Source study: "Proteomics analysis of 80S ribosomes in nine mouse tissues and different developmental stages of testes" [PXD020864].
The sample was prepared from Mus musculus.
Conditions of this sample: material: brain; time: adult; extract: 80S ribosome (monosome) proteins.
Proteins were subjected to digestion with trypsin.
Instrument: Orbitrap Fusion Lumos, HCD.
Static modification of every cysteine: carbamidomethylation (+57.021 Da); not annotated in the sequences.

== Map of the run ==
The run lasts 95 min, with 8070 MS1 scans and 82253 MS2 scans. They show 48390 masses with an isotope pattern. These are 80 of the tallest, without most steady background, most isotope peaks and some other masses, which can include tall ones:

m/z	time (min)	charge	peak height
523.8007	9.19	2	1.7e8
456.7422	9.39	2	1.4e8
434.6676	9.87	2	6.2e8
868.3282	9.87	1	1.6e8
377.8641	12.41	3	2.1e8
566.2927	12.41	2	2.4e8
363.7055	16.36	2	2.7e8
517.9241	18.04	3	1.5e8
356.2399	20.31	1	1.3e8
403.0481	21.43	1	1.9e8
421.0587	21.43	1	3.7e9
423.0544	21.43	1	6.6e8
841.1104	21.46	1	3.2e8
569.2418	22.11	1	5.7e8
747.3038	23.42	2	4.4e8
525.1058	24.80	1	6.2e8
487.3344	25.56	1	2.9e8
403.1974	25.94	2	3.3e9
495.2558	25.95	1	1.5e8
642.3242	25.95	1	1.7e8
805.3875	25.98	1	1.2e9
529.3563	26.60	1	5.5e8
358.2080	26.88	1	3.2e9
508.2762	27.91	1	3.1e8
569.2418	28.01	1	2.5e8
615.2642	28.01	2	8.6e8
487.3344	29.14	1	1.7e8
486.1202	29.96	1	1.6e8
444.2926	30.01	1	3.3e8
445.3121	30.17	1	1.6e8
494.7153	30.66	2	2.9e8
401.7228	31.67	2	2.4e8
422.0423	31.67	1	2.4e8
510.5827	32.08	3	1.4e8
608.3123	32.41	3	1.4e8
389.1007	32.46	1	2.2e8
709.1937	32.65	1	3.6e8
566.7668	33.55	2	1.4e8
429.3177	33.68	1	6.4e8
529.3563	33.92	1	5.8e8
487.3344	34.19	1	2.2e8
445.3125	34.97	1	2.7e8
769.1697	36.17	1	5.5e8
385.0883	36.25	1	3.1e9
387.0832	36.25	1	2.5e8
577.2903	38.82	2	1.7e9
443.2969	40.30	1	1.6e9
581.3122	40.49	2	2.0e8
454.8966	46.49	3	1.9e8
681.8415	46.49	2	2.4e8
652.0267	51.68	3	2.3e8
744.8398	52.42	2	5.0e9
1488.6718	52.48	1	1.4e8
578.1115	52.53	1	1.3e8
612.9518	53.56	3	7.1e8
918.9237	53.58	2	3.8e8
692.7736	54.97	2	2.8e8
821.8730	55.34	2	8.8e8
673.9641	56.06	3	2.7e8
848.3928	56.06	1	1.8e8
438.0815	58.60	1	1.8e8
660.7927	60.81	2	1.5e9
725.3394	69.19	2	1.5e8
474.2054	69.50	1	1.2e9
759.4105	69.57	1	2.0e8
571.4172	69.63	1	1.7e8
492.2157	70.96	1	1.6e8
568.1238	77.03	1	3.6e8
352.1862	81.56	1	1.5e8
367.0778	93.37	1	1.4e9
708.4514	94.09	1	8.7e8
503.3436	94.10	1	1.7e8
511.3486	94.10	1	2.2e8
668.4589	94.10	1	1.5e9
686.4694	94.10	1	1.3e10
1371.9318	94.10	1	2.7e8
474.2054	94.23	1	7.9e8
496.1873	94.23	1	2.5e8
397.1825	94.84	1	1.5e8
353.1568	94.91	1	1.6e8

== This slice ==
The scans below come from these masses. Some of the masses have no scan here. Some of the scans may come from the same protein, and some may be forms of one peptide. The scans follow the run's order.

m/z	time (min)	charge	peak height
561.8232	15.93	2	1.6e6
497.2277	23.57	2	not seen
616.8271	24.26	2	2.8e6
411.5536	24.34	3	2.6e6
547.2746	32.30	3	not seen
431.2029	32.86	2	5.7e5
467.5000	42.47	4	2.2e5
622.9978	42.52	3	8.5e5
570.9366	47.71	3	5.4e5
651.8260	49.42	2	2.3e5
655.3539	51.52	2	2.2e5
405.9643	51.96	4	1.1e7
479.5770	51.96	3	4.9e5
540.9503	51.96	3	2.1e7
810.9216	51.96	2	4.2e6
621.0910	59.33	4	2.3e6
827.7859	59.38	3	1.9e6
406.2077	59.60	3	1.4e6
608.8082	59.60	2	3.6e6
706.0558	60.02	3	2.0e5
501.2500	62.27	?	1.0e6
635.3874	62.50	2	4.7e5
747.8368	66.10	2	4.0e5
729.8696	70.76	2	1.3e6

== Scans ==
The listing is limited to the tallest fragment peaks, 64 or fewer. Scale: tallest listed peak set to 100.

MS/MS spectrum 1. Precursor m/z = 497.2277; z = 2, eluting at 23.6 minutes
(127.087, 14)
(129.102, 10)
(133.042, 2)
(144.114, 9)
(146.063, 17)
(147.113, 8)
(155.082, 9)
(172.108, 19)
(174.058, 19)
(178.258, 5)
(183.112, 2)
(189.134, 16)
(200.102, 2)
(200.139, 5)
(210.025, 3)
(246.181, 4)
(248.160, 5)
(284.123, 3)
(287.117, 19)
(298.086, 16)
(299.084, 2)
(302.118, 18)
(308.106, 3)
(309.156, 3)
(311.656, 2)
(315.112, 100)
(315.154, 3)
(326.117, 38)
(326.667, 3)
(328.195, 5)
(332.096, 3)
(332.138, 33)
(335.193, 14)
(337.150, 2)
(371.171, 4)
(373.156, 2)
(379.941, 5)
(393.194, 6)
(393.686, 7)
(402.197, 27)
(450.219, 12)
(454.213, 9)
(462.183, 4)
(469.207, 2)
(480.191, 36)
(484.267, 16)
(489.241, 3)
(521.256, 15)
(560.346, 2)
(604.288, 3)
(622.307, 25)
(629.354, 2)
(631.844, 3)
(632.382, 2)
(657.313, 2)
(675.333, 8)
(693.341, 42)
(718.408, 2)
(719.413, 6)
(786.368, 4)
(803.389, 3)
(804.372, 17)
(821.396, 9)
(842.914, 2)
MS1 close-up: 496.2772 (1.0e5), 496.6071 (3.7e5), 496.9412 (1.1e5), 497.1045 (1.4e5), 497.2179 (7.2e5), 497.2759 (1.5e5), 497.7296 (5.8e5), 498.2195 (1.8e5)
Best match: no reliable match

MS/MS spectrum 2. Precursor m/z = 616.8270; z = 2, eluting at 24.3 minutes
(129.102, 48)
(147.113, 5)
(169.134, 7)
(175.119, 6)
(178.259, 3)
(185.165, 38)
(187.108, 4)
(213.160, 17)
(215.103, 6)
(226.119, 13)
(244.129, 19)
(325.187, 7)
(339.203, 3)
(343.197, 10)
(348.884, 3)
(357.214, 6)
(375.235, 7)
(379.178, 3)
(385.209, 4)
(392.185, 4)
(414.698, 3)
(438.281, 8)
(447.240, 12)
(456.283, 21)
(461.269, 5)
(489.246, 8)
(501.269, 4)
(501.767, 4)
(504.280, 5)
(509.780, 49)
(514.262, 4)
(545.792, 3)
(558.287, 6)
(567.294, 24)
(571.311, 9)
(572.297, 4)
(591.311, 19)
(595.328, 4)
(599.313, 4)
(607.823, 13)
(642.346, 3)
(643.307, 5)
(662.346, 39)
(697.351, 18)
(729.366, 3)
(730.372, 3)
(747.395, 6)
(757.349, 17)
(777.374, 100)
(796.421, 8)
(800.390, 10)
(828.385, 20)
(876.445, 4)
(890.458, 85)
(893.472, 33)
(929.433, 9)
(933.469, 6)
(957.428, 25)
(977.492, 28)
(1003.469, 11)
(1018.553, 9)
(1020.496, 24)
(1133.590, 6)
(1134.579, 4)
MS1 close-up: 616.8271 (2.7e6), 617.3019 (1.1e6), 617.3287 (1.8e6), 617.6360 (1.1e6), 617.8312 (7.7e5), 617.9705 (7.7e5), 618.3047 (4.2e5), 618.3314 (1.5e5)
Best match: VDKLDASESLR (0.99)
Source protein: Clathrin heavy chain 1 (Cltc, Q68FD5)
Interpreted peaks:
(129.102, 48) = n/a
(147.113, 5) = n/a
(169.134, 7) = n/a
(175.119, 6) = y1
(178.259, 3) = n/a
(185.165, 38) = n/a
(187.108, 4) = a2
(213.160, 17) = n/a
(215.103, 6) = b2
(226.119, 13) = n/a
(244.129, 19) = internal-DK
(325.187, 7) = b3-H2O
(339.203, 3) = n/a
(343.197, 10) = b3
(348.884, 3) = n/a
(357.214, 6) = internal-DKL
(375.235, 7) = y3
(379.178, 3) = n/a
(385.209, 4) = n/a
(392.185, 4) = n/a
(414.698, 3) = n/a
(438.281, 8) = n/a
(447.240, 12) = n/a
(456.283, 21) = b4
(461.269, 5) = n/a
(489.246, 8) = n/a
(501.269, 4) = y9-NH3 2+
(501.767, 4) = y9-NH3 2+ M+1
(504.280, 5) = y4
(509.780, 49) = y9 2+
(514.262, 4) = n/a
(545.792, 3) = n/a
(558.287, 6) = y10-H2O 2+
(567.294, 24) = y10 2+
(571.311, 9) = b5
(572.297, 4) = n/a
(591.311, 19) = y5
(595.328, 4) = n/a
(599.313, 4) = n/a
(607.823, 13) = precursor-H2O 2+
(642.346, 3) = b6
(643.307, 5) = n/a
(662.346, 39) = y6
(697.351, 18) = n/a
(729.366, 3) = n/a
(730.372, 3) = n/a
(747.395, 6) = n/a
(757.349, 17) = n/a
(777.374, 100) = y7
(796.421, 8) = n/a
(800.390, 10) = n/a
(828.385, 20) = n/a
(876.445, 4) = n/a
(890.458, 85) = y8
(893.472, 33) = n/a
(929.433, 9) = n/a
(933.469, 6) = n/a
(957.428, 25) = n/a
(977.492, 28) = n/a
(1003.469, 11) = n/a
(1018.553, 9) = y9
(1020.496, 24) = n/a
(1133.590, 6) = y10
(1134.579, 4) = n/a

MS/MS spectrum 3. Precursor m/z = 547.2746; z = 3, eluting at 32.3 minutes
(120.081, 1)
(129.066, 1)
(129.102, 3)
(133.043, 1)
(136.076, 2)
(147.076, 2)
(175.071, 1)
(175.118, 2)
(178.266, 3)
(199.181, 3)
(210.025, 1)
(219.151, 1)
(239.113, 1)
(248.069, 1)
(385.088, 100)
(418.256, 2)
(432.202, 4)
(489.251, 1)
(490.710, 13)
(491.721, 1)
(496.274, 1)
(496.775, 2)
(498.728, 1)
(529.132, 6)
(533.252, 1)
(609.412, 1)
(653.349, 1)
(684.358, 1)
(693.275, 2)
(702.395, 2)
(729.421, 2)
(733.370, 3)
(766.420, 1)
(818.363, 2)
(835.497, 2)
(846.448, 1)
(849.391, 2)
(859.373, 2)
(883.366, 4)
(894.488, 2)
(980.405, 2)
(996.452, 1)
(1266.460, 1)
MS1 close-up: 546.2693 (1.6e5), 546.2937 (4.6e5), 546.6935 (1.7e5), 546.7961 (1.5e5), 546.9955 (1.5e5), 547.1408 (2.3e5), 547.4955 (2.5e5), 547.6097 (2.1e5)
Best match: SSPANTCSPEVIHLK (0.60); alternatively other (0.40)
Source protein: Diacylglycerol kinase beta (Dgkb, Q6NS52), if the peptide is right
Interpreted peaks:
(120.081, 1) = n/a
(129.066, 1) = n/a
(129.102, 3) = y1-H2O
(133.043, 1) = Imm-C(cam)
(136.076, 2) = n/a
(147.076, 2) = a2
(175.071, 1) = b2
(175.118, 2) = n/a
(178.266, 3) = n/a
(199.181, 3) = n/a
(210.025, 1) = n/a
(219.151, 1) = n/a
(239.113, 1) = n/a
(248.069, 1) = n/a
(385.088, 100) = n/a
(418.256, 2) = y7 2+
(432.202, 4) = n/a
(489.251, 1) = y13 3+
(490.710, 13) = n/a
(491.721, 1) = n/a
(496.274, 1) = n/a
(496.775, 2) = n/a
(498.728, 1) = n/a
(529.132, 6) = n/a
(533.252, 1) = n/a
(609.412, 1) = y5
(653.349, 1) = n/a
(684.358, 1) = n/a
(693.275, 2) = n/a
(702.395, 2) = n/a
(729.421, 2) = n/a
(733.370, 3) = y13 2+
(766.420, 1) = n/a
(818.363, 2) = n/a
(835.497, 2) = y7
(846.448, 1) = n/a
(849.391, 2) = n/a
(859.373, 2) = n/a
(883.366, 4) = n/a
(894.488, 2) = n/a
(980.405, 2) = n/a
(996.452, 1) = n/a
(1266.460, 1) = n/a

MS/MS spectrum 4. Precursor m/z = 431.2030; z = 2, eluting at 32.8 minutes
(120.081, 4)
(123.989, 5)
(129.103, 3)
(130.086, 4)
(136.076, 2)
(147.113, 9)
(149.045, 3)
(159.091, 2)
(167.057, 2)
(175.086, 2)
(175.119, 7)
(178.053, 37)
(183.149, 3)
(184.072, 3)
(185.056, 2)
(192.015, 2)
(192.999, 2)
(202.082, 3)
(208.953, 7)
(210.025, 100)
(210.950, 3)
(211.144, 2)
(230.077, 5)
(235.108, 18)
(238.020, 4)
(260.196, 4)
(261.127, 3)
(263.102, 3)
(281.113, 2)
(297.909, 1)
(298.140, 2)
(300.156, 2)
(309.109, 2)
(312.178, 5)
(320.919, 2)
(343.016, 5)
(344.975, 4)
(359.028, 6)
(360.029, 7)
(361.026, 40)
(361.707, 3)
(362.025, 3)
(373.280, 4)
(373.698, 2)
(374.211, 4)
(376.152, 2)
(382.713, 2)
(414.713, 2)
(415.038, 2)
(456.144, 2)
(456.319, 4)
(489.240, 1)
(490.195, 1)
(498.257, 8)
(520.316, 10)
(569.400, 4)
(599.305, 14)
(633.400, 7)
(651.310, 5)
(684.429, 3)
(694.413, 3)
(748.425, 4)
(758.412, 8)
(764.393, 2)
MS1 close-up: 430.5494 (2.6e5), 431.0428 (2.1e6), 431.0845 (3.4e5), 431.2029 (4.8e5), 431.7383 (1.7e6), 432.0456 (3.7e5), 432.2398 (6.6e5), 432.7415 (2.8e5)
Best match: YAEYSTK (0.85); alternatively other (0.15)
Source protein: Diacylglycerol kinase beta (Dgkb, Q6NS52)
Interpreted peaks:
(120.081, 4) = n/a
(123.989, 5) = n/a
(129.103, 3) = y1-H2O
(130.086, 4) = y1-NH3
(136.076, 2) = Imm-Y
(147.113, 9) = y1
(149.045, 3) = n/a
(159.091, 2) = n/a
(167.057, 2) = n/a
(175.086, 2) = n/a
(175.119, 7) = n/a
(178.053, 37) = n/a
(183.149, 3) = n/a
(184.072, 3) = n/a
(185.056, 2) = n/a
(192.015, 2) = n/a
(192.999, 2) = n/a
(202.082, 3) = n/a
(208.953, 7) = n/a
(210.025, 100) = n/a
(210.950, 3) = n/a
(211.144, 2) = n/a
(230.077, 5) = n/a
(235.108, 18) = b2
(238.020, 4) = n/a
(260.196, 4) = n/a
(261.127, 3) = n/a
(263.102, 3) = n/a
(281.113, 2) = n/a
(297.909, 1) = n/a
(298.140, 2) = n/a
(300.156, 2) = n/a
(309.109, 2) = n/a
(312.178, 5) = n/a
(320.919, 2) = n/a
(343.016, 5) = n/a
(344.975, 4) = n/a
(359.028, 6) = n/a
(360.029, 7) = n/a
(361.026, 40) = n/a
(361.707, 3) = n/a
(362.025, 3) = n/a
(373.280, 4) = n/a
(373.698, 2) = n/a
(374.211, 4) = n/a
(376.152, 2) = n/a
(382.713, 2) = n/a
(414.713, 2) = n/a
(415.038, 2) = n/a
(456.144, 2) = n/a
(456.319, 4) = n/a
(489.240, 1) = n/a
(490.195, 1) = n/a
(498.257, 8) = y4
(520.316, 10) = n/a
(569.400, 4) = n/a
(599.305, 14) = n/a
(633.400, 7) = n/a
(651.310, 5) = n/a
(684.429, 3) = n/a
(694.413, 3) = n/a
(748.425, 4) = n/a
(758.412, 8) = n/a
(764.393, 2) = n/a
Likely also present: NDLM(ox)LIK, charge 2, m/z 431.74; its peaks: b2 at 230.077; y2 at 260.196; y3 at 373.280; b4 at 490.195; y4 at 520.316; y5 at 633.400; y6 at 748.425

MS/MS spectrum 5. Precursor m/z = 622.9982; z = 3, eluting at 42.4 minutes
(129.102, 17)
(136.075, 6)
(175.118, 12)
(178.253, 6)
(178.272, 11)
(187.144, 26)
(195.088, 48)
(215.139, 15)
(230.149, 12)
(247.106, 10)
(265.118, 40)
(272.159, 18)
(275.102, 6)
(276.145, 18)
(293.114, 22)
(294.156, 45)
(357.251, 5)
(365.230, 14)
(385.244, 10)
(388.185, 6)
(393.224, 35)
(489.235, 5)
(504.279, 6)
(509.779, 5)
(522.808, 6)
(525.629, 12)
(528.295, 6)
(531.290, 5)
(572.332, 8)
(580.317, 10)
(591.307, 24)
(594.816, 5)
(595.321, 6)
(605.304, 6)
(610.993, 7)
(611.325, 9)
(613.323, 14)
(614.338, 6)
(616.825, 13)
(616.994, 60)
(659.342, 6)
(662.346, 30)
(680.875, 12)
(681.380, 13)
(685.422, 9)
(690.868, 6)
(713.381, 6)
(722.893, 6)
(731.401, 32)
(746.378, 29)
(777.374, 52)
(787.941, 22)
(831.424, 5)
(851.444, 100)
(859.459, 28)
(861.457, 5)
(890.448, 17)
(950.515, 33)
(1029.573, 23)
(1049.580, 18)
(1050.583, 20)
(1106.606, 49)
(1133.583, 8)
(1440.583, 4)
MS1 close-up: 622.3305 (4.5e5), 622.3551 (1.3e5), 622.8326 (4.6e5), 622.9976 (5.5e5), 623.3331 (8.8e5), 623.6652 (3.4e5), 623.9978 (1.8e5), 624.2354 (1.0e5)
Relative to scan 2, the neutral mass is about 634.33 Da heavier. Recurring here: that scan's y1, y4, y5, y6, y7, y8, y9 2+ and y10.
Best match: EYLTKVDKLDASESLR (0.99)
Source protein: Clathrin heavy chain 1 (Cltc, Q68FD5)
Interpreted peaks:
(129.102, 17) = n/a
(136.075, 6) = Imm-Y
(175.118, 12) = y1
(178.253, 6) = n/a
(178.272, 11) = n/a
(187.144, 26) = n/a
(195.088, 48) = n/a
(215.139, 15) = n/a
(230.149, 12) = n/a
(247.106, 10) = n/a
(265.118, 40) = a2
(272.159, 18) = n/a
(275.102, 6) = b2-H2O
(276.145, 18) = n/a
(293.114, 22) = b2
(294.156, 45) = n/a
(357.251, 5) = n/a
(365.230, 14) = n/a
(385.244, 10) = n/a
(388.185, 6) = b3-H2O
(393.224, 35) = n/a
(489.235, 5) = b4-H2O
(504.279, 6) = y4
(509.779, 5) = y9 2+
(522.808, 6) = n/a
(525.629, 12) = y14 3+
(528.295, 6) = n/a
(531.290, 5) = n/a
(572.332, 8) = n/a
(580.317, 10) = n/a
(591.307, 24) = y5
(594.816, 5) = b10-NH3 2+
(595.321, 6) = b10-NH3 2+ M+1
(605.304, 6) = n/a
(610.993, 7) = n/a
(611.325, 9) = n/a
(613.323, 14) = n/a
(614.338, 6) = n/a
(616.825, 13) = y11 2+
(616.994, 60) = precursor-H2O 3+
(659.342, 6) = n/a
(662.346, 30) = y6
(680.875, 12) = y12 2+
(681.380, 13) = y12 2+ M+1
(685.422, 9) = n/a
(690.868, 6) = n/a
(713.381, 6) = n/a
(722.893, 6) = y13-NH3 2+
(731.401, 32) = y13 2+
(746.378, 29) = n/a
(777.374, 52) = y7
(787.941, 22) = y14 2+
(831.424, 5) = b7-H2O
(851.444, 100) = n/a
(859.459, 28) = n/a
(861.457, 5) = n/a
(890.448, 17) = y8
(950.515, 33) = n/a
(1029.573, 23) = n/a
(1049.580, 18) = n/a
(1050.583, 20) = n/a
(1106.606, 49) = n/a
(1133.583, 8) = y10
(1440.583, 4) = n/a
Likely also present: HGVVPLATYMR, charge 2, m/z 622.33; its peaks: b2 at 195.088; b3 at 294.156; b4 at 393.224; y7 at 851.444; y8 at 950.515; y9 at 1049.580; y10 at 1106.606

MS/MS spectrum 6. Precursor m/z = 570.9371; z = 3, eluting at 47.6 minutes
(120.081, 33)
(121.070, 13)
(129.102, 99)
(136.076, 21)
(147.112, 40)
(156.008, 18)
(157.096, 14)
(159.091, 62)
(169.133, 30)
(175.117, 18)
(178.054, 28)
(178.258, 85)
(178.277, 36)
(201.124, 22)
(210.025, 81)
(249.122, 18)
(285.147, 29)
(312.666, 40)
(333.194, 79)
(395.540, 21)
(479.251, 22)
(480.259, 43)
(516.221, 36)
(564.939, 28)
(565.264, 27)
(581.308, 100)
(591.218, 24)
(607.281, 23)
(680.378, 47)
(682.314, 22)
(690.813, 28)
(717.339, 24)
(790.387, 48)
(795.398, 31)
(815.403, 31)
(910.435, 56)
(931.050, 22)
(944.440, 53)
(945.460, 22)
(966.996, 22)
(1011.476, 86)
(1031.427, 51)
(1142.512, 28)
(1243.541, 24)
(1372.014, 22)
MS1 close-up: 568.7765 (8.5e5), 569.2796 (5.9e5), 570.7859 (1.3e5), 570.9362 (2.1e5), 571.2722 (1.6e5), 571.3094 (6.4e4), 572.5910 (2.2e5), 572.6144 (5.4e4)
Best match: MKAHTMTDDVTFWK (0.99)
Source protein: Clathrin heavy chain 1 (Cltc, Q68FD5)
Interpreted peaks:
(120.081, 33) = Imm-F
(121.070, 13) = n/a
(129.102, 99) = y1-H2O
(136.076, 21) = n/a
(147.112, 40) = y1
(156.008, 18) = n/a
(157.096, 14) = n/a
(159.091, 62) = Imm-W
(169.133, 30) = n/a
(175.117, 18) = n/a
(178.054, 28) = n/a
(178.258, 85) = n/a
(178.277, 36) = n/a
(201.124, 22) = internal-VT
(210.025, 81) = n/a
(249.122, 18) = internal-TF
(285.147, 29) = b5 2+
(312.666, 40) = n/a
(333.194, 79) = y2
(395.540, 21) = n/a
(479.251, 22) = n/a
(480.259, 43) = y3
(516.221, 36) = b9 2+
(564.939, 28) = precursor-H2O 3+
(565.264, 27) = precursor-NH3 3+
(581.308, 100) = y4
(591.218, 24) = n/a
(607.281, 23) = b11-H2O 2+
(680.378, 47) = y5
(682.314, 22) = b6-H2O
(690.813, 28) = y11 2+
(717.339, 24) = y12-H2O 2+
(790.387, 48) = y13 2+
(795.398, 31) = y6
(815.403, 31) = n/a
(910.435, 56) = y7
(931.050, 22) = n/a
(944.440, 53) = n/a
(945.460, 22) = n/a
(966.996, 22) = n/a
(1011.476, 86) = y8
(1031.427, 51) = b9
(1142.512, 28) = y9
(1243.541, 24) = n/a
(1372.014, 22) = n/a

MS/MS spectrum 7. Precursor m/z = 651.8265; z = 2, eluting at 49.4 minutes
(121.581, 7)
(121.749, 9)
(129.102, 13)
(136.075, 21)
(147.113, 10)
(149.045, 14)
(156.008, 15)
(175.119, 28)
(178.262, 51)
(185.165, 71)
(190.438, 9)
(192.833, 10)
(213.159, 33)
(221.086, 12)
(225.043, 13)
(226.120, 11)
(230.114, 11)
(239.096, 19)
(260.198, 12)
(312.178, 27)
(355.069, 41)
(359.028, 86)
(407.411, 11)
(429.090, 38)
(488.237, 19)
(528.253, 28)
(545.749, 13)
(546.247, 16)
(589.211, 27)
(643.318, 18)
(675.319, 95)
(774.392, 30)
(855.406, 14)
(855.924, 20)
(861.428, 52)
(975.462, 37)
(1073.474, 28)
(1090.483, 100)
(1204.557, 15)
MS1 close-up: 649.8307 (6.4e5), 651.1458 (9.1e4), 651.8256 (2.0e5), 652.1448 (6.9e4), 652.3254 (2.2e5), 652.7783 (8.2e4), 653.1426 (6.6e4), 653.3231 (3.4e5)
Best match: VLDNSVFSEHR (0.99)
Source protein: Clathrin heavy chain 1 (Cltc, Q68FD5)
Interpreted peaks:
(121.581, 7) = n/a
(121.749, 9) = n/a
(129.102, 13) = n/a
(136.075, 21) = n/a
(147.113, 10) = n/a
(149.045, 14) = n/a
(156.008, 15) = n/a
(175.119, 28) = y1
(178.262, 51) = n/a
(185.165, 71) = a2
(190.438, 9) = n/a
(192.833, 10) = n/a
(213.159, 33) = b2
(221.086, 12) = n/a
(225.043, 13) = n/a
(226.120, 11) = n/a
(230.114, 11) = n/a
(239.096, 19) = n/a
(260.198, 12) = n/a
(312.178, 27) = y2
(355.069, 41) = n/a
(359.028, 86) = n/a
(407.411, 11) = n/a
(429.090, 38) = n/a
(488.237, 19) = y8 2+
(528.253, 28) = y4
(545.749, 13) = y9 2+
(546.247, 16) = y9 2+ M+1
(589.211, 27) = n/a
(643.318, 18) = precursor-NH3 2+
(675.319, 95) = y5
(774.392, 30) = y6
(855.406, 14) = n/a
(855.924, 20) = n/a
(861.428, 52) = y7
(975.462, 37) = y8
(1073.474, 28) = y9-NH3
(1090.483, 100) = y9
(1204.557, 15) = n/a

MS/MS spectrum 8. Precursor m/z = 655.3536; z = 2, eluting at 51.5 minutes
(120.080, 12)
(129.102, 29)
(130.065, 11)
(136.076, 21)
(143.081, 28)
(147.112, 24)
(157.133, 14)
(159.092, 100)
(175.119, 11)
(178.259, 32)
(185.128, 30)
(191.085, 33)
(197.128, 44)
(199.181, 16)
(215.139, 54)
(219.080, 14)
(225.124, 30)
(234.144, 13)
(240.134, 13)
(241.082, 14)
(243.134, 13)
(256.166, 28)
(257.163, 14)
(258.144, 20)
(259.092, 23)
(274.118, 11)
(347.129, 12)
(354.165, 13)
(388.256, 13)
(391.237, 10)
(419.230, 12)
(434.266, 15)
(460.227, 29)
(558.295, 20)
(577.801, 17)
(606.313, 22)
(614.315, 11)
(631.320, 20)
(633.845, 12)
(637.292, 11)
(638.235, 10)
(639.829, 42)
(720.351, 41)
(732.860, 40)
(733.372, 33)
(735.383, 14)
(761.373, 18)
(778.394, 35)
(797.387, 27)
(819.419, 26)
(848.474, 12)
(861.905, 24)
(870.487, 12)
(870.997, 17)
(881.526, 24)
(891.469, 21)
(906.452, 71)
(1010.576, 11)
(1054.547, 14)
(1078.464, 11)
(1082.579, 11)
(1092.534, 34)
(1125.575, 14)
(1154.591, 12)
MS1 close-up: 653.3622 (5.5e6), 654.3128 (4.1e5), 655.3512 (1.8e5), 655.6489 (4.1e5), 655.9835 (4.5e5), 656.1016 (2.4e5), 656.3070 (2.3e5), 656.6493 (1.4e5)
Best match: IAAYLFK(carb)GNNR (0.90)
Source protein: Clathrin heavy chain 1 (Cltc, Q68FD5)
Interpreted peaks:
(120.080, 12) = Imm-F
(129.102, 29) = n/a
(130.065, 11) = n/a
(136.076, 21) = Imm-Y
(143.081, 28) = n/a
(147.112, 24) = n/a
(157.133, 14) = a2
(159.092, 100) = n/a
(175.119, 11) = y1
(178.259, 32) = n/a
(185.128, 30) = b2
(191.085, 33) = n/a
(197.128, 44) = n/a
(199.181, 16) = n/a
(215.139, 54) = n/a
(219.080, 14) = n/a
(225.124, 30) = n/a
(234.144, 13) = n/a
(240.134, 13) = n/a
(241.082, 14) = n/a
(243.134, 13) = n/a
(256.166, 28) = b3
(257.163, 14) = n/a
(258.144, 20) = n/a
(259.092, 23) = n/a
(274.118, 11) = n/a
(347.129, 12) = n/a
(354.165, 13) = n/a
(388.256, 13) = n/a
(391.237, 10) = a4
(419.230, 12) = b4
(434.266, 15) = n/a
(460.227, 29) = y4
(558.295, 20) = n/a
(577.801, 17) = n/a
(606.313, 22) = n/a
(614.315, 11) = n/a
(631.320, 20) = y5
(633.845, 12) = n/a
(637.292, 11) = n/a
(638.235, 10) = n/a
(639.829, 42) = n/a
(720.351, 41) = n/a
(732.860, 40) = n/a
(733.372, 33) = n/a
(735.383, 14) = n/a
(761.373, 18) = y6-NH3
(778.394, 35) = y6
(797.387, 27) = n/a
(819.419, 26) = n/a
(848.474, 12) = n/a
(861.905, 24) = n/a
(870.487, 12) = n/a
(870.997, 17) = n/a
(881.526, 24) = n/a
(891.469, 21) = y7
(906.452, 71) = n/a
(1010.576, 11) = n/a
(1054.547, 14) = y8
(1078.464, 11) = n/a
(1082.579, 11) = n/a
(1092.534, 34) = n/a
(1125.575, 14) = y9
(1154.591, 12) = n/a

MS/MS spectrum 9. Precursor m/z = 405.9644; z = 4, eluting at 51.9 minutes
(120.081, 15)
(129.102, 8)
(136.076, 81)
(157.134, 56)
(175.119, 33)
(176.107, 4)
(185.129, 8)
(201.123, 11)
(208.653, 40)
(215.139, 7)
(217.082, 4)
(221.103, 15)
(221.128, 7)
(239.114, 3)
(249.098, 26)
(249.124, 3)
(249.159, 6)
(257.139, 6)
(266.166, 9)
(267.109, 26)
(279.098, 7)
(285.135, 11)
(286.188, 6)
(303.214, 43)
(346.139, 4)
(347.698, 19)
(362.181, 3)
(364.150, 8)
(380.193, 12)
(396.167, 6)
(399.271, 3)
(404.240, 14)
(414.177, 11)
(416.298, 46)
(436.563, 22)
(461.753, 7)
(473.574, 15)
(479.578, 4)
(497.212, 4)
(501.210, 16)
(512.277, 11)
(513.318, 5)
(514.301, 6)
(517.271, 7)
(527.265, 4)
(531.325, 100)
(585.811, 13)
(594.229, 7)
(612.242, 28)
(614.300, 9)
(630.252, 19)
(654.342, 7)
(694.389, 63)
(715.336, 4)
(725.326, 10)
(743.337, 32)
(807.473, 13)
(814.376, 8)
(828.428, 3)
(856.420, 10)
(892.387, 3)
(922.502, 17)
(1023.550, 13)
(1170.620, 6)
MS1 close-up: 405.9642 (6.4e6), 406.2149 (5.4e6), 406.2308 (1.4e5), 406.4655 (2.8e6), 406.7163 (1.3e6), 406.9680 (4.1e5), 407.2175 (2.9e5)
Best match: ALEHFTDLYDIKR (0.99)
Source protein: Clathrin heavy chain 1 (Cltc, Q68FD5)
Interpreted peaks:
(120.081, 15) = Imm-F
(129.102, 8) = n/a
(136.076, 81) = Imm-Y
(157.134, 56) = a2
(175.119, 33) = y1
(176.107, 4) = n/a
(185.129, 8) = b2
(201.123, 11) = n/a
(208.653, 40) = y3 2+
(215.139, 7) = n/a
(217.082, 4) = internal-TD
(221.103, 15) = n/a
(221.128, 7) = internal-FT-CO
(239.114, 3) = internal-EH-CO
(249.098, 26) = internal-EH-H2O
(249.124, 3) = internal-FT
(249.159, 6) = n/a
(257.139, 6) = internal-HF-CO
(266.166, 9) = y4 2+
(267.109, 26) = internal-EH
(279.098, 7) = internal-YD
(285.135, 11) = internal-HF
(286.188, 6) = y2-NH3
(303.214, 43) = y2
(346.139, 4) = internal-FTD-H2O
(347.698, 19) = y5 2+
(362.181, 3) = internal-LEH-H2O
(364.150, 8) = internal-FTD
(380.193, 12) = internal-LEH
(396.167, 6) = internal-EHF-H2O
(399.271, 3) = y3-NH3
(404.240, 14) = y6 2+
(414.177, 11) = internal-EHF
(416.298, 46) = y3
(436.563, 22) = y10 3+
(461.753, 7) = y7 2+
(473.574, 15) = n/a
(479.578, 4) = y11 3+
(497.212, 4) = n/a
(501.210, 16) = internal-HFTD
(512.277, 11) = y8 2+
(513.318, 5) = y4-H2O
(514.301, 6) = y4-NH3
(517.271, 7) = y12 3+
(527.265, 4) = internal-LEHF
(531.325, 100) = y4
(585.811, 13) = y9 2+
(594.229, 7) = n/a
(612.242, 28) = n/a
(614.300, 9) = n/a
(630.252, 19) = n/a
(654.342, 7) = y10 2+
(694.389, 63) = y5
(715.336, 4) = n/a
(725.326, 10) = n/a
(743.337, 32) = n/a
(807.473, 13) = y6
(814.376, 8) = b7
(828.428, 3) = n/a
(856.420, 10) = n/a
(892.387, 3) = n/a
(922.502, 17) = y7
(1023.550, 13) = y8
(1170.620, 6) = y9

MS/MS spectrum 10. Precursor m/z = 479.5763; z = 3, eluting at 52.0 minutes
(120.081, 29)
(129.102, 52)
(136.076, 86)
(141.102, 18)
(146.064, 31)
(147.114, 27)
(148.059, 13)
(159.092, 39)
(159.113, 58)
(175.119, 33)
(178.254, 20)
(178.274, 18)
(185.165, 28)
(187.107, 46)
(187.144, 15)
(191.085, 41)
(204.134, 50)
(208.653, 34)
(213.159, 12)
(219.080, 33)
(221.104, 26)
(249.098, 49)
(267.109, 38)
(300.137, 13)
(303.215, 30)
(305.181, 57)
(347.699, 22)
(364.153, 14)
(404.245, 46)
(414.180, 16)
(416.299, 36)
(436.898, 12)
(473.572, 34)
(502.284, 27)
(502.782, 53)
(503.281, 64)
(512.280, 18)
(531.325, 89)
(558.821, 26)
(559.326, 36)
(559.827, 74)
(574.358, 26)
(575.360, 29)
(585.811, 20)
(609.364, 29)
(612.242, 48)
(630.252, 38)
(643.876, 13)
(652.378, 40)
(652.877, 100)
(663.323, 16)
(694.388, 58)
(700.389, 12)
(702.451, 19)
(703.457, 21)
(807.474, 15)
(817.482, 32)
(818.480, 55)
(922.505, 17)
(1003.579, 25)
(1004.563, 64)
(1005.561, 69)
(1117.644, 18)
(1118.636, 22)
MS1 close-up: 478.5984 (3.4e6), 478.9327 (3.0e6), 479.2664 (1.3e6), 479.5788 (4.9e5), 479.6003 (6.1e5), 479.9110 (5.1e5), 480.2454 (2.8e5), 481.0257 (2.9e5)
Against scan 9, the neutral mass is about 184.12 Da lighter. The two peak together, so the shorter may have broken off the longer in the ion source. The peaks in common include that scan's y4, y5, y5 2+, y6, y6 2+, y7, y8 2+ and y9 2+. Shifted by that mass: that scan's b7 to 630.252 (b5 here).
Best match: EHFTDLYDIKR (0.99)
Source protein: Clathrin heavy chain 1 (Cltc, Q68FD5)
Interpreted peaks:
(120.081, 29) = Imm-F
(129.102, 52) = n/a
(136.076, 86) = Imm-Y
(141.102, 18) = n/a
(146.064, 31) = n/a
(147.114, 27) = n/a
(148.059, 13) = n/a
(159.092, 39) = n/a
(159.113, 58) = n/a
(175.119, 33) = y1
(178.254, 20) = n/a
(178.274, 18) = n/a
(185.165, 28) = n/a
(187.107, 46) = n/a
(187.144, 15) = n/a
(191.085, 41) = n/a
(204.134, 50) = n/a
(208.653, 34) = y3 2+
(213.159, 12) = n/a
(219.080, 33) = n/a
(221.104, 26) = n/a
(249.098, 49) = b2-H2O
(267.109, 38) = b2
(300.137, 13) = n/a
(303.215, 30) = y2
(305.181, 57) = n/a
(347.699, 22) = y5 2+
(364.153, 14) = internal-FTD
(404.245, 46) = y6 2+
(414.180, 16) = b3
(416.299, 36) = y3
(436.898, 12) = n/a
(473.572, 34) = precursor-H2O 3+
(502.284, 27) = n/a
(502.782, 53) = n/a
(503.281, 64) = n/a
(512.280, 18) = y8 2+
(531.325, 89) = y4
(558.821, 26) = n/a
(559.326, 36) = n/a
(559.827, 74) = n/a
(574.358, 26) = n/a
(575.360, 29) = n/a
(585.811, 20) = y9 2+
(609.364, 29) = n/a
(612.242, 48) = b5-H2O
(630.252, 38) = b5
(643.876, 13) = n/a
(652.378, 40) = n/a
(652.877, 100) = n/a
(663.323, 16) = n/a
(694.388, 58) = y5
(700.389, 12) = n/a
(702.451, 19) = n/a
(703.457, 21) = n/a
(807.474, 15) = y6
(817.482, 32) = n/a
(818.480, 55) = n/a
(922.505, 17) = y7
(1003.579, 25) = n/a
(1004.563, 64) = n/a
(1005.561, 69) = n/a
(1117.644, 18) = n/a
(1118.636, 22) = n/a

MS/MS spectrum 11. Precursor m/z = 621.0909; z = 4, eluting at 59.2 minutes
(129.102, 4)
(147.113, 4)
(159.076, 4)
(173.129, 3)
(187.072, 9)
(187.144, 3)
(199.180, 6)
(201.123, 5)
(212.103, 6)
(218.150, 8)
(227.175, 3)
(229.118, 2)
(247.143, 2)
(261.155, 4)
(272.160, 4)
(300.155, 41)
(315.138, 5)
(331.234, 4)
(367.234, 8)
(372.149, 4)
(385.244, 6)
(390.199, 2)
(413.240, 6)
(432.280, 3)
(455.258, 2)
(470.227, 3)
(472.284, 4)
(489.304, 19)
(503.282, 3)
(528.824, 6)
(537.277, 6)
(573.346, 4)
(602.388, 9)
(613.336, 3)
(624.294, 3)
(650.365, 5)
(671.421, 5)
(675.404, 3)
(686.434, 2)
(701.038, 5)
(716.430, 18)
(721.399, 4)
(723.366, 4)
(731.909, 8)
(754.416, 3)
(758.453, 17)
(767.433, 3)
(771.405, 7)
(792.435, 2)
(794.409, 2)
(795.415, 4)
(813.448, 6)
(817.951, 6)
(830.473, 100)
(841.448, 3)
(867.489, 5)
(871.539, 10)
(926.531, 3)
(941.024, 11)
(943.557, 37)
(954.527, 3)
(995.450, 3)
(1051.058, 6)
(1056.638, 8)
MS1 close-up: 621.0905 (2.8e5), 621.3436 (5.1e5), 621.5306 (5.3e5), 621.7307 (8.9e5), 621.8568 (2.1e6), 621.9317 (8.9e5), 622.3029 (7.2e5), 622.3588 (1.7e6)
Best match: ISGETIFVTAPHEATAGIIGVNRK (0.90)
Source protein: Clathrin heavy chain 1 (Cltc, Q68FD5)
Interpreted peaks:
(129.102, 4) = y1-H2O
(147.113, 4) = y1
(159.076, 4) = n/a
(173.129, 3) = a2
(187.072, 9) = n/a
(187.144, 3) = n/a
(199.180, 6) = n/a
(201.123, 5) = b2
(212.103, 6) = n/a
(218.150, 8) = n/a
(227.175, 3) = n/a
(229.118, 2) = n/a
(247.143, 2) = n/a
(261.155, 4) = n/a
(272.160, 4) = n/a
(300.155, 41) = n/a
(315.138, 5) = n/a
(331.234, 4) = n/a
(367.234, 8) = n/a
(372.149, 4) = n/a
(385.244, 6) = n/a
(390.199, 2) = n/a
(413.240, 6) = n/a
(432.280, 3) = n/a
(455.258, 2) = n/a
(470.227, 3) = b5-H2O
(472.284, 4) = n/a
(489.304, 19) = n/a
(503.282, 3) = n/a
(528.824, 6) = n/a
(537.277, 6) = n/a
(573.346, 4) = y5
(602.388, 9) = n/a
(613.336, 3) = n/a
(624.294, 3) = n/a
(650.365, 5) = n/a
(671.421, 5) = n/a
(675.404, 3) = n/a
(686.434, 2) = y6
(701.038, 5) = n/a
(716.430, 18) = n/a
(721.399, 4) = n/a
(723.366, 4) = n/a
(731.909, 8) = y14 2+
(754.416, 3) = n/a
(758.453, 17) = n/a
(767.433, 3) = y15 2+
(771.405, 7) = n/a
(792.435, 2) = n/a
(794.409, 2) = n/a
(795.415, 4) = n/a
(813.448, 6) = n/a
(817.951, 6) = y16 2+
(830.473, 100) = n/a
(841.448, 3) = n/a
(867.489, 5) = y17 2+
(871.539, 10) = n/a
(926.531, 3) = n/a
(941.024, 11) = y18 2+
(943.557, 37) = n/a
(954.527, 3) = n/a
(995.450, 3) = n/a
(1051.058, 6) = n/a
(1056.638, 8) = n/a
Likely also present: ADLINNLGTIAK, charge 2, m/z 621.86; its peaks: b2 at 187.072; y2 at 218.150; b3 at 300.155; y3 at 331.234; b4 at 413.240; y4 at 432.280; y5 at 489.304; y6 at 602.388; y7 at 716.430; y8 at 830.473; y9 at 943.557; y10 at 1056.638

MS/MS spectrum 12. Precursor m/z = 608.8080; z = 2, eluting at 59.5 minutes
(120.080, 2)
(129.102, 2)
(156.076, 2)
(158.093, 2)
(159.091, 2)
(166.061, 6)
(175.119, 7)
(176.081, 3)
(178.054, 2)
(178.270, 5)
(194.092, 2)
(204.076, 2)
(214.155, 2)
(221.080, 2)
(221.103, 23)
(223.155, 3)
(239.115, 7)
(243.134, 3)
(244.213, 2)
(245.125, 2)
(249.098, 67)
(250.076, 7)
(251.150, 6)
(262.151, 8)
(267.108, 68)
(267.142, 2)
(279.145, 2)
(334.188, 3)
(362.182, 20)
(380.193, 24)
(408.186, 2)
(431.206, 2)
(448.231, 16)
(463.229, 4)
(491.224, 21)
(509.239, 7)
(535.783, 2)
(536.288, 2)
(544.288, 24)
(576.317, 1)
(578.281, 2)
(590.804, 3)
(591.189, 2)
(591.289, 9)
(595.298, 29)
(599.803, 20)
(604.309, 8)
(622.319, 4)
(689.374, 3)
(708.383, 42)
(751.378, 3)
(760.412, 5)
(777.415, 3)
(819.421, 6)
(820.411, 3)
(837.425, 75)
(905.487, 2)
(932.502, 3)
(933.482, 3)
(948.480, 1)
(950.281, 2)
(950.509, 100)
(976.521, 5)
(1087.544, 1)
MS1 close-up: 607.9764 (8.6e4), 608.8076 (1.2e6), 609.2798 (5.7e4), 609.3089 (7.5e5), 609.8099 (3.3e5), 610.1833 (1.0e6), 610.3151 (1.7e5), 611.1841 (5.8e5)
Best match: EHLELFWSR (0.99)
Source protein: Clathrin heavy chain 1 (Cltc, Q68FD5)
Interpreted peaks:
(120.080, 2) = Imm-F
(129.102, 2) = n/a
(156.076, 2) = n/a
(158.093, 2) = y1-NH3
(159.091, 2) = Imm-W
(166.061, 6) = n/a
(175.119, 7) = y1
(176.081, 3) = n/a
(178.054, 2) = n/a
(178.270, 5) = n/a
(194.092, 2) = n/a
(204.076, 2) = n/a
(214.155, 2) = n/a
(221.080, 2) = n/a
(221.103, 23) = n/a
(223.155, 3) = internal-HL-CO
(239.115, 7) = a2
(243.134, 3) = internal-LE
(244.213, 2) = n/a
(245.125, 2) = y2-NH3
(249.098, 67) = b2-H2O
(250.076, 7) = n/a
(251.150, 6) = internal-HL
(262.151, 8) = y2
(267.108, 68) = b2
(267.142, 2) = n/a
(279.145, 2) = n/a
(334.188, 3) = n/a
(362.182, 20) = b3-H2O
(380.193, 24) = b3
(408.186, 2) = n/a
(431.206, 2) = y3-NH3
(448.231, 16) = y3
(463.229, 4) = n/a
(491.224, 21) = b4-H2O
(509.239, 7) = b4
(535.783, 2) = n/a
(536.288, 2) = n/a
(544.288, 24) = y8 2+
(576.317, 1) = n/a
(578.281, 2) = n/a
(590.804, 3) = n/a
(591.189, 2) = n/a
(591.289, 9) = n/a
(595.298, 29) = y4
(599.803, 20) = precursor-H2O 2+
(604.309, 8) = b5-H2O
(622.319, 4) = b5
(689.374, 3) = n/a
(708.383, 42) = y5
(751.378, 3) = b6-H2O
(760.412, 5) = n/a
(777.415, 3) = n/a
(819.421, 6) = y6-H2O
(820.411, 3) = n/a
(837.425, 75) = y6
(905.487, 2) = n/a
(932.502, 3) = y7-H2O
(933.482, 3) = y7-NH3
(948.480, 1) = n/a
(950.281, 2) = n/a
(950.509, 100) = y7
(976.521, 5) = n/a
(1087.544, 1) = n/a

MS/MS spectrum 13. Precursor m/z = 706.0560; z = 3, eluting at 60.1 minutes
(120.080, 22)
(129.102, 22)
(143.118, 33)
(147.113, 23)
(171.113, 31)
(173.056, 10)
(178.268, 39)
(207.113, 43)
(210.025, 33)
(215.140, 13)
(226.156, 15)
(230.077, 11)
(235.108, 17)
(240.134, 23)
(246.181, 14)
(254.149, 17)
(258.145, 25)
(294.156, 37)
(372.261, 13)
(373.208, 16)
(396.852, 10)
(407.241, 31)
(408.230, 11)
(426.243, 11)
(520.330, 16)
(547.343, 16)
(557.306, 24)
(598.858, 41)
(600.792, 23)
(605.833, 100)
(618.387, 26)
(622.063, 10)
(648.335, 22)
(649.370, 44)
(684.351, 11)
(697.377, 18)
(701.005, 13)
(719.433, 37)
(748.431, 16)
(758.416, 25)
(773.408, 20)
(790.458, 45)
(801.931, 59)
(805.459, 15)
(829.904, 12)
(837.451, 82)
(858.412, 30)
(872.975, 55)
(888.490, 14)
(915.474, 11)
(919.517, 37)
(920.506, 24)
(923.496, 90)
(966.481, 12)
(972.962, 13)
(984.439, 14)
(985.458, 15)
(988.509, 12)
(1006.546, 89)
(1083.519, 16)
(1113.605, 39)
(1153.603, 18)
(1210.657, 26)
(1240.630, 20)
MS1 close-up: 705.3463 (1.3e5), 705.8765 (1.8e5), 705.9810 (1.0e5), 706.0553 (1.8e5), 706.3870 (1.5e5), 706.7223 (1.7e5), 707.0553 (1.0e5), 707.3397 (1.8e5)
Best match: (carb)-LHIIEVGTPPTGNQPFPKK (0.75); alternatively other (0.25)
Source protein: Clathrin heavy chain 1 (Cltc, Q68FD5), if the peptide is right
Interpreted peaks:
(120.080, 22) = Imm-F
(129.102, 22) = a1
(143.118, 33) = n/a
(147.113, 23) = y1
(171.113, 31) = n/a
(173.056, 10) = n/a
(178.268, 39) = n/a
(207.113, 43) = n/a
(210.025, 33) = n/a
(215.140, 13) = n/a
(226.156, 15) = n/a
(230.077, 11) = n/a
(235.108, 17) = n/a
(240.134, 23) = internal-VGT-H2O
(246.181, 14) = n/a
(254.149, 17) = n/a
(258.145, 25) = internal-VGT
(294.156, 37) = b2
(372.261, 13) = y3
(373.208, 16) = n/a
(396.852, 10) = n/a
(407.241, 31) = b3
(408.230, 11) = n/a
(426.243, 11) = n/a
(520.330, 16) = b4
(547.343, 16) = n/a
(557.306, 24) = y10 2+
(598.858, 41) = n/a
(600.792, 23) = n/a
(605.833, 100) = y11 2+
(618.387, 26) = n/a
(622.063, 10) = n/a
(648.335, 22) = n/a
(649.370, 44) = b5
(684.351, 11) = n/a
(697.377, 18) = n/a
(701.005, 13) = n/a
(719.433, 37) = n/a
(748.431, 16) = b6
(758.416, 25) = n/a
(773.408, 20) = n/a
(790.458, 45) = n/a
(801.931, 59) = n/a
(805.459, 15) = b7
(829.904, 12) = n/a
(837.451, 82) = n/a
(858.412, 30) = n/a
(872.975, 55) = n/a
(888.490, 14) = b8-H2O
(915.474, 11) = n/a
(919.517, 37) = n/a
(920.506, 24) = n/a
(923.496, 90) = n/a
(966.481, 12) = n/a
(972.962, 13) = n/a
(984.439, 14) = n/a
(985.458, 15) = n/a
(988.509, 12) = n/a
(1006.546, 89) = n/a
(1083.519, 16) = n/a
(1113.605, 39) = y10
(1153.603, 18) = n/a
(1210.657, 26) = y11
(1240.630, 20) = n/a

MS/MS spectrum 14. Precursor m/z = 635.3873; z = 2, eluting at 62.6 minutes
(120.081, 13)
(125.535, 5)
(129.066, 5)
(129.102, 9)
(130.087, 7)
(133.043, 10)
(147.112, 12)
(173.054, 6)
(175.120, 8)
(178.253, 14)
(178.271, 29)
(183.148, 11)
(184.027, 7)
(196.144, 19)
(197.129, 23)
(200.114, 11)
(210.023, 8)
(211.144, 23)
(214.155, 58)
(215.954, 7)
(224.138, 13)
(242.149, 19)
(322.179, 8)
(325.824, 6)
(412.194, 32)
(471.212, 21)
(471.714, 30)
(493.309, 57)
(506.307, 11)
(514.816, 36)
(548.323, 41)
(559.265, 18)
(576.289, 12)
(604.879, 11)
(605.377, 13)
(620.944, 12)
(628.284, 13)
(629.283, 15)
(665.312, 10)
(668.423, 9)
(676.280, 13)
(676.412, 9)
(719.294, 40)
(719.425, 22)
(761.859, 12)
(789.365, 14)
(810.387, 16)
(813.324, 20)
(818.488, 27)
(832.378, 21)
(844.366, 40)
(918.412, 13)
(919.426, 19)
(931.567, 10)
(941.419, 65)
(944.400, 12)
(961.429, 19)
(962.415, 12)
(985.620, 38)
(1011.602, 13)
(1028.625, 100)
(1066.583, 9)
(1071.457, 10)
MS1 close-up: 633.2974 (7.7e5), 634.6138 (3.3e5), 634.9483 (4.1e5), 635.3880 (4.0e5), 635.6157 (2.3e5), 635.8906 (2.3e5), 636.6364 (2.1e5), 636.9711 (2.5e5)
Best match: QLPLVK(carb)PYLR (0.90)
Source protein: Clathrin heavy chain 1 (Cltc, Q68FD5)
Interpreted peaks:
(120.081, 13) = n/a
(125.535, 5) = n/a
(129.066, 5) = n/a
(129.102, 9) = n/a
(130.087, 7) = n/a
(133.043, 10) = n/a
(147.112, 12) = n/a
(173.054, 6) = n/a
(175.120, 8) = y1
(178.253, 14) = n/a
(178.271, 29) = n/a
(183.148, 11) = n/a
(184.027, 7) = n/a
(196.144, 19) = n/a
(197.129, 23) = n/a
(200.114, 11) = n/a
(210.023, 8) = n/a
(211.144, 23) = n/a
(214.155, 58) = a2
(215.954, 7) = n/a
(224.138, 13) = b2-H2O
(242.149, 19) = b2
(322.179, 8) = b3-NH3
(325.824, 6) = n/a
(412.194, 32) = n/a
(471.212, 21) = n/a
(471.714, 30) = n/a
(493.309, 57) = n/a
(506.307, 11) = y8-NH3 2+
(514.816, 36) = y8 2+
(548.323, 41) = y4
(559.265, 18) = n/a
(576.289, 12) = n/a
(604.879, 11) = n/a
(605.377, 13) = n/a
(620.944, 12) = n/a
(628.284, 13) = n/a
(629.283, 15) = n/a
(665.312, 10) = n/a
(668.423, 9) = n/a
(676.280, 13) = n/a
(676.412, 9) = n/a
(719.294, 40) = n/a
(719.425, 22) = y5
(761.859, 12) = n/a
(789.365, 14) = n/a
(810.387, 16) = n/a
(813.324, 20) = n/a
(818.488, 27) = y6
(832.378, 21) = n/a
(844.366, 40) = n/a
(918.412, 13) = n/a
(919.426, 19) = n/a
(931.567, 10) = y7
(941.419, 65) = n/a
(944.400, 12) = n/a
(961.429, 19) = n/a
(962.415, 12) = n/a
(985.620, 38) = n/a
(1011.602, 13) = y8-NH3
(1028.625, 100) = y8
(1066.583, 9) = n/a
(1071.457, 10) = n/a

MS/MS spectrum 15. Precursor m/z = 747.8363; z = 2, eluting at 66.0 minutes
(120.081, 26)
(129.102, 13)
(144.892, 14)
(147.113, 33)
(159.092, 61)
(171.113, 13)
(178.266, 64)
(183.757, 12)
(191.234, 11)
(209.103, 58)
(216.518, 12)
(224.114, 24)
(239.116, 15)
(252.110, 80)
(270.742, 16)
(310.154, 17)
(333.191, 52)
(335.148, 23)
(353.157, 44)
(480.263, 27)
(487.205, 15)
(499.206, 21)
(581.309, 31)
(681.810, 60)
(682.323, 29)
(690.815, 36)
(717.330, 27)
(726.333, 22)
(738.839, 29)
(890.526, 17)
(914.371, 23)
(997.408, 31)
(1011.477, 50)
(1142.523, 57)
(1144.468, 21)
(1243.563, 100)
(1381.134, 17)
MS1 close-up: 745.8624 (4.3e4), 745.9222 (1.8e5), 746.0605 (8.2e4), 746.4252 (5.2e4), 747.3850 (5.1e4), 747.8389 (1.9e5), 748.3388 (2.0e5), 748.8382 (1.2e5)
Compared with scan 6, this peptide measures about 216.13 Da lighter. Recurring here: that scan's y1, y2, y3, y4, y8, y9 and y11 2+.
Best match: (carb)-AHTMTDDVTFWK (0.85); alternatively other (0.15)
Source protein: Clathrin heavy chain 1 (Cltc, Q68FD5)
Interpreted peaks:
(120.081, 26) = Imm-F
(129.102, 13) = y1-H2O
(144.892, 14) = n/a
(147.113, 33) = y1
(159.092, 61) = Imm-W
(171.113, 13) = n/a
(178.266, 64) = n/a
(183.757, 12) = n/a
(191.234, 11) = n/a
(209.103, 58) = n/a
(216.518, 12) = n/a
(224.114, 24) = a2
(239.116, 15) = internal-HT
(252.110, 80) = b2
(270.742, 16) = n/a
(310.154, 17) = n/a
(333.191, 52) = y2
(335.148, 23) = b3-H2O
(353.157, 44) = b3
(480.263, 27) = y3
(487.205, 15) = n/a
(499.206, 21) = b9-H2O 2+
(581.309, 31) = y4
(681.810, 60) = y11-H2O 2+
(682.323, 29) = n/a
(690.815, 36) = y11 2+
(717.330, 27) = n/a
(726.333, 22) = n/a
(738.839, 29) = precursor-H2O 2+
(890.526, 17) = n/a
(914.371, 23) = b8
(997.408, 31) = b9-H2O
(1011.477, 50) = y8
(1142.523, 57) = y9
(1144.468, 21) = b10-H2O
(1243.563, 100) = y10
(1381.134, 17) = n/a

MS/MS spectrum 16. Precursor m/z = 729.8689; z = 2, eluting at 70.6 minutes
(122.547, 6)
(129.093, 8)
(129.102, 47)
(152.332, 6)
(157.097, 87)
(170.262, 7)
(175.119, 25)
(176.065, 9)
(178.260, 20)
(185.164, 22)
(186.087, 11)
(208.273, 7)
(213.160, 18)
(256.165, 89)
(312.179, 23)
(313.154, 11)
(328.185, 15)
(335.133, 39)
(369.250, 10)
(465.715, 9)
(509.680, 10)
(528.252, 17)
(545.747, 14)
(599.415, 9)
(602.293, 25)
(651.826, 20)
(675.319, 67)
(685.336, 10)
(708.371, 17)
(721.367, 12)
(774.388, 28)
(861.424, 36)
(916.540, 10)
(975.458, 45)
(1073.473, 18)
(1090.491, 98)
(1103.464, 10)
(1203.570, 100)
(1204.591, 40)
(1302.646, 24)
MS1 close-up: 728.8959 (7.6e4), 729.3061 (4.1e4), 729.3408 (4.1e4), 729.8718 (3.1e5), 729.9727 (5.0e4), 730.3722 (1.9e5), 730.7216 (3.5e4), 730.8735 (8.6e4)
Against scan 7, this peptide measures about 156.08 Da heavier. Recurring here: scan 7's y2, y4, y5, y6, y7, y8, y9 and y9 2+. Shifted by that mass: scan 7's b2 to 369.250 (b3 here).
Best match: (carb)-IVLDNSVFSEHR (0.85); alternatively other (0.15)
Source protein: Clathrin heavy chain 1 (Cltc, Q68FD5)
Interpreted peaks:
(122.547, 6) = n/a
(129.093, 8) = n/a
(129.102, 47) = a1
(152.332, 6) = n/a
(157.097, 87) = b1
(170.262, 7) = n/a
(175.119, 25) = y1
(176.065, 9) = n/a
(178.260, 20) = n/a
(185.164, 22) = internal-VL-CO
(186.087, 11) = n/a
(208.273, 7) = n/a
(213.160, 18) = internal-VL
(256.165, 89) = b2
(312.179, 23) = y2
(313.154, 11) = n/a
(328.185, 15) = internal-VLD
(335.133, 39) = n/a
(369.250, 10) = b3
(465.715, 9) = n/a
(509.680, 10) = n/a
(528.252, 17) = y4
(545.747, 14) = y9 2+
(599.415, 9) = n/a
(602.293, 25) = y10 2+
(651.826, 20) = y11 2+
(675.319, 67) = y5
(685.336, 10) = n/a
(708.371, 17) = n/a
(721.367, 12) = precursor-NH3 2+
(774.388, 28) = y6
(861.424, 36) = y7
(916.540, 10) = n/a
(975.458, 45) = y8
(1073.473, 18) = y9-NH3
(1090.491, 98) = y9
(1103.464, 10) = n/a
(1203.570, 100) = y10
(1204.591, 40) = n/a
(1302.646, 24) = y11

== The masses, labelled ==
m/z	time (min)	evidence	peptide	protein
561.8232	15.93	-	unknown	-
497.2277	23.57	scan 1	unknown	-
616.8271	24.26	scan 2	VDKLDASESLR	Cltc
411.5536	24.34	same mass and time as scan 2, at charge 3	VDKLDASESLR	Cltc
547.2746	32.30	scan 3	SSPANTCSPEVIHLK (uncertain)	Dgkb, if the peptide is right
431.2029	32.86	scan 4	YAEYSTK	Dgkb
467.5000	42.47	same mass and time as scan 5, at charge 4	EYLTKVDKLDASESLR	Cltc
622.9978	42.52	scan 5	EYLTKVDKLDASESLR	Cltc
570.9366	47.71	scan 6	MKAHTMTDDVTFWK	Cltc
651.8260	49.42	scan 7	VLDNSVFSEHR	Cltc
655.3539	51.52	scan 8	IAAYLFK(carb)GNNR	Cltc
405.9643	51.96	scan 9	ALEHFTDLYDIKR	Cltc
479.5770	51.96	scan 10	EHFTDLYDIKR	Cltc
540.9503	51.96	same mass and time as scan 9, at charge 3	ALEHFTDLYDIKR	Cltc
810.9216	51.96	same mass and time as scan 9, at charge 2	ALEHFTDLYDIKR	Cltc
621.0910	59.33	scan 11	ISGETIFVTAPHEATAGIIGVNRK	Cltc
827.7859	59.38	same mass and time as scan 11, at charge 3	ISGETIFVTAPHEATAGIIGVNRK	Cltc
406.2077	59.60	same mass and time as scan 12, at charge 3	EHLELFWSR	Cltc
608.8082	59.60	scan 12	EHLELFWSR	Cltc
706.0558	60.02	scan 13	(carb)-LHIIEVGTPPTGNQPFPKK (uncertain)	Cltc, if the peptide is right
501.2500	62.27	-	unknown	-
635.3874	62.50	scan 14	QLPLVK(carb)PYLR	Cltc
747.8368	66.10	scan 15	(carb)-AHTMTDDVTFWK	Cltc
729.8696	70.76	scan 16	(carb)-IVLDNSVFSEHR	Cltc

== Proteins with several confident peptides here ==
- Scans 2, 5, 6, 7, 8, 9, 10, 11, 12, 14, 15 and 16: 12 peptides of Clathrin heavy chain 1 (Cltc, Q68FD5). These scans cover residues 99-112, 298-321, 626-638, 1011-1022, 1334-1342, 1444-1453, 1510-1520 and 1605-1620 of its 1675 residues. Scan 13 may belong here too.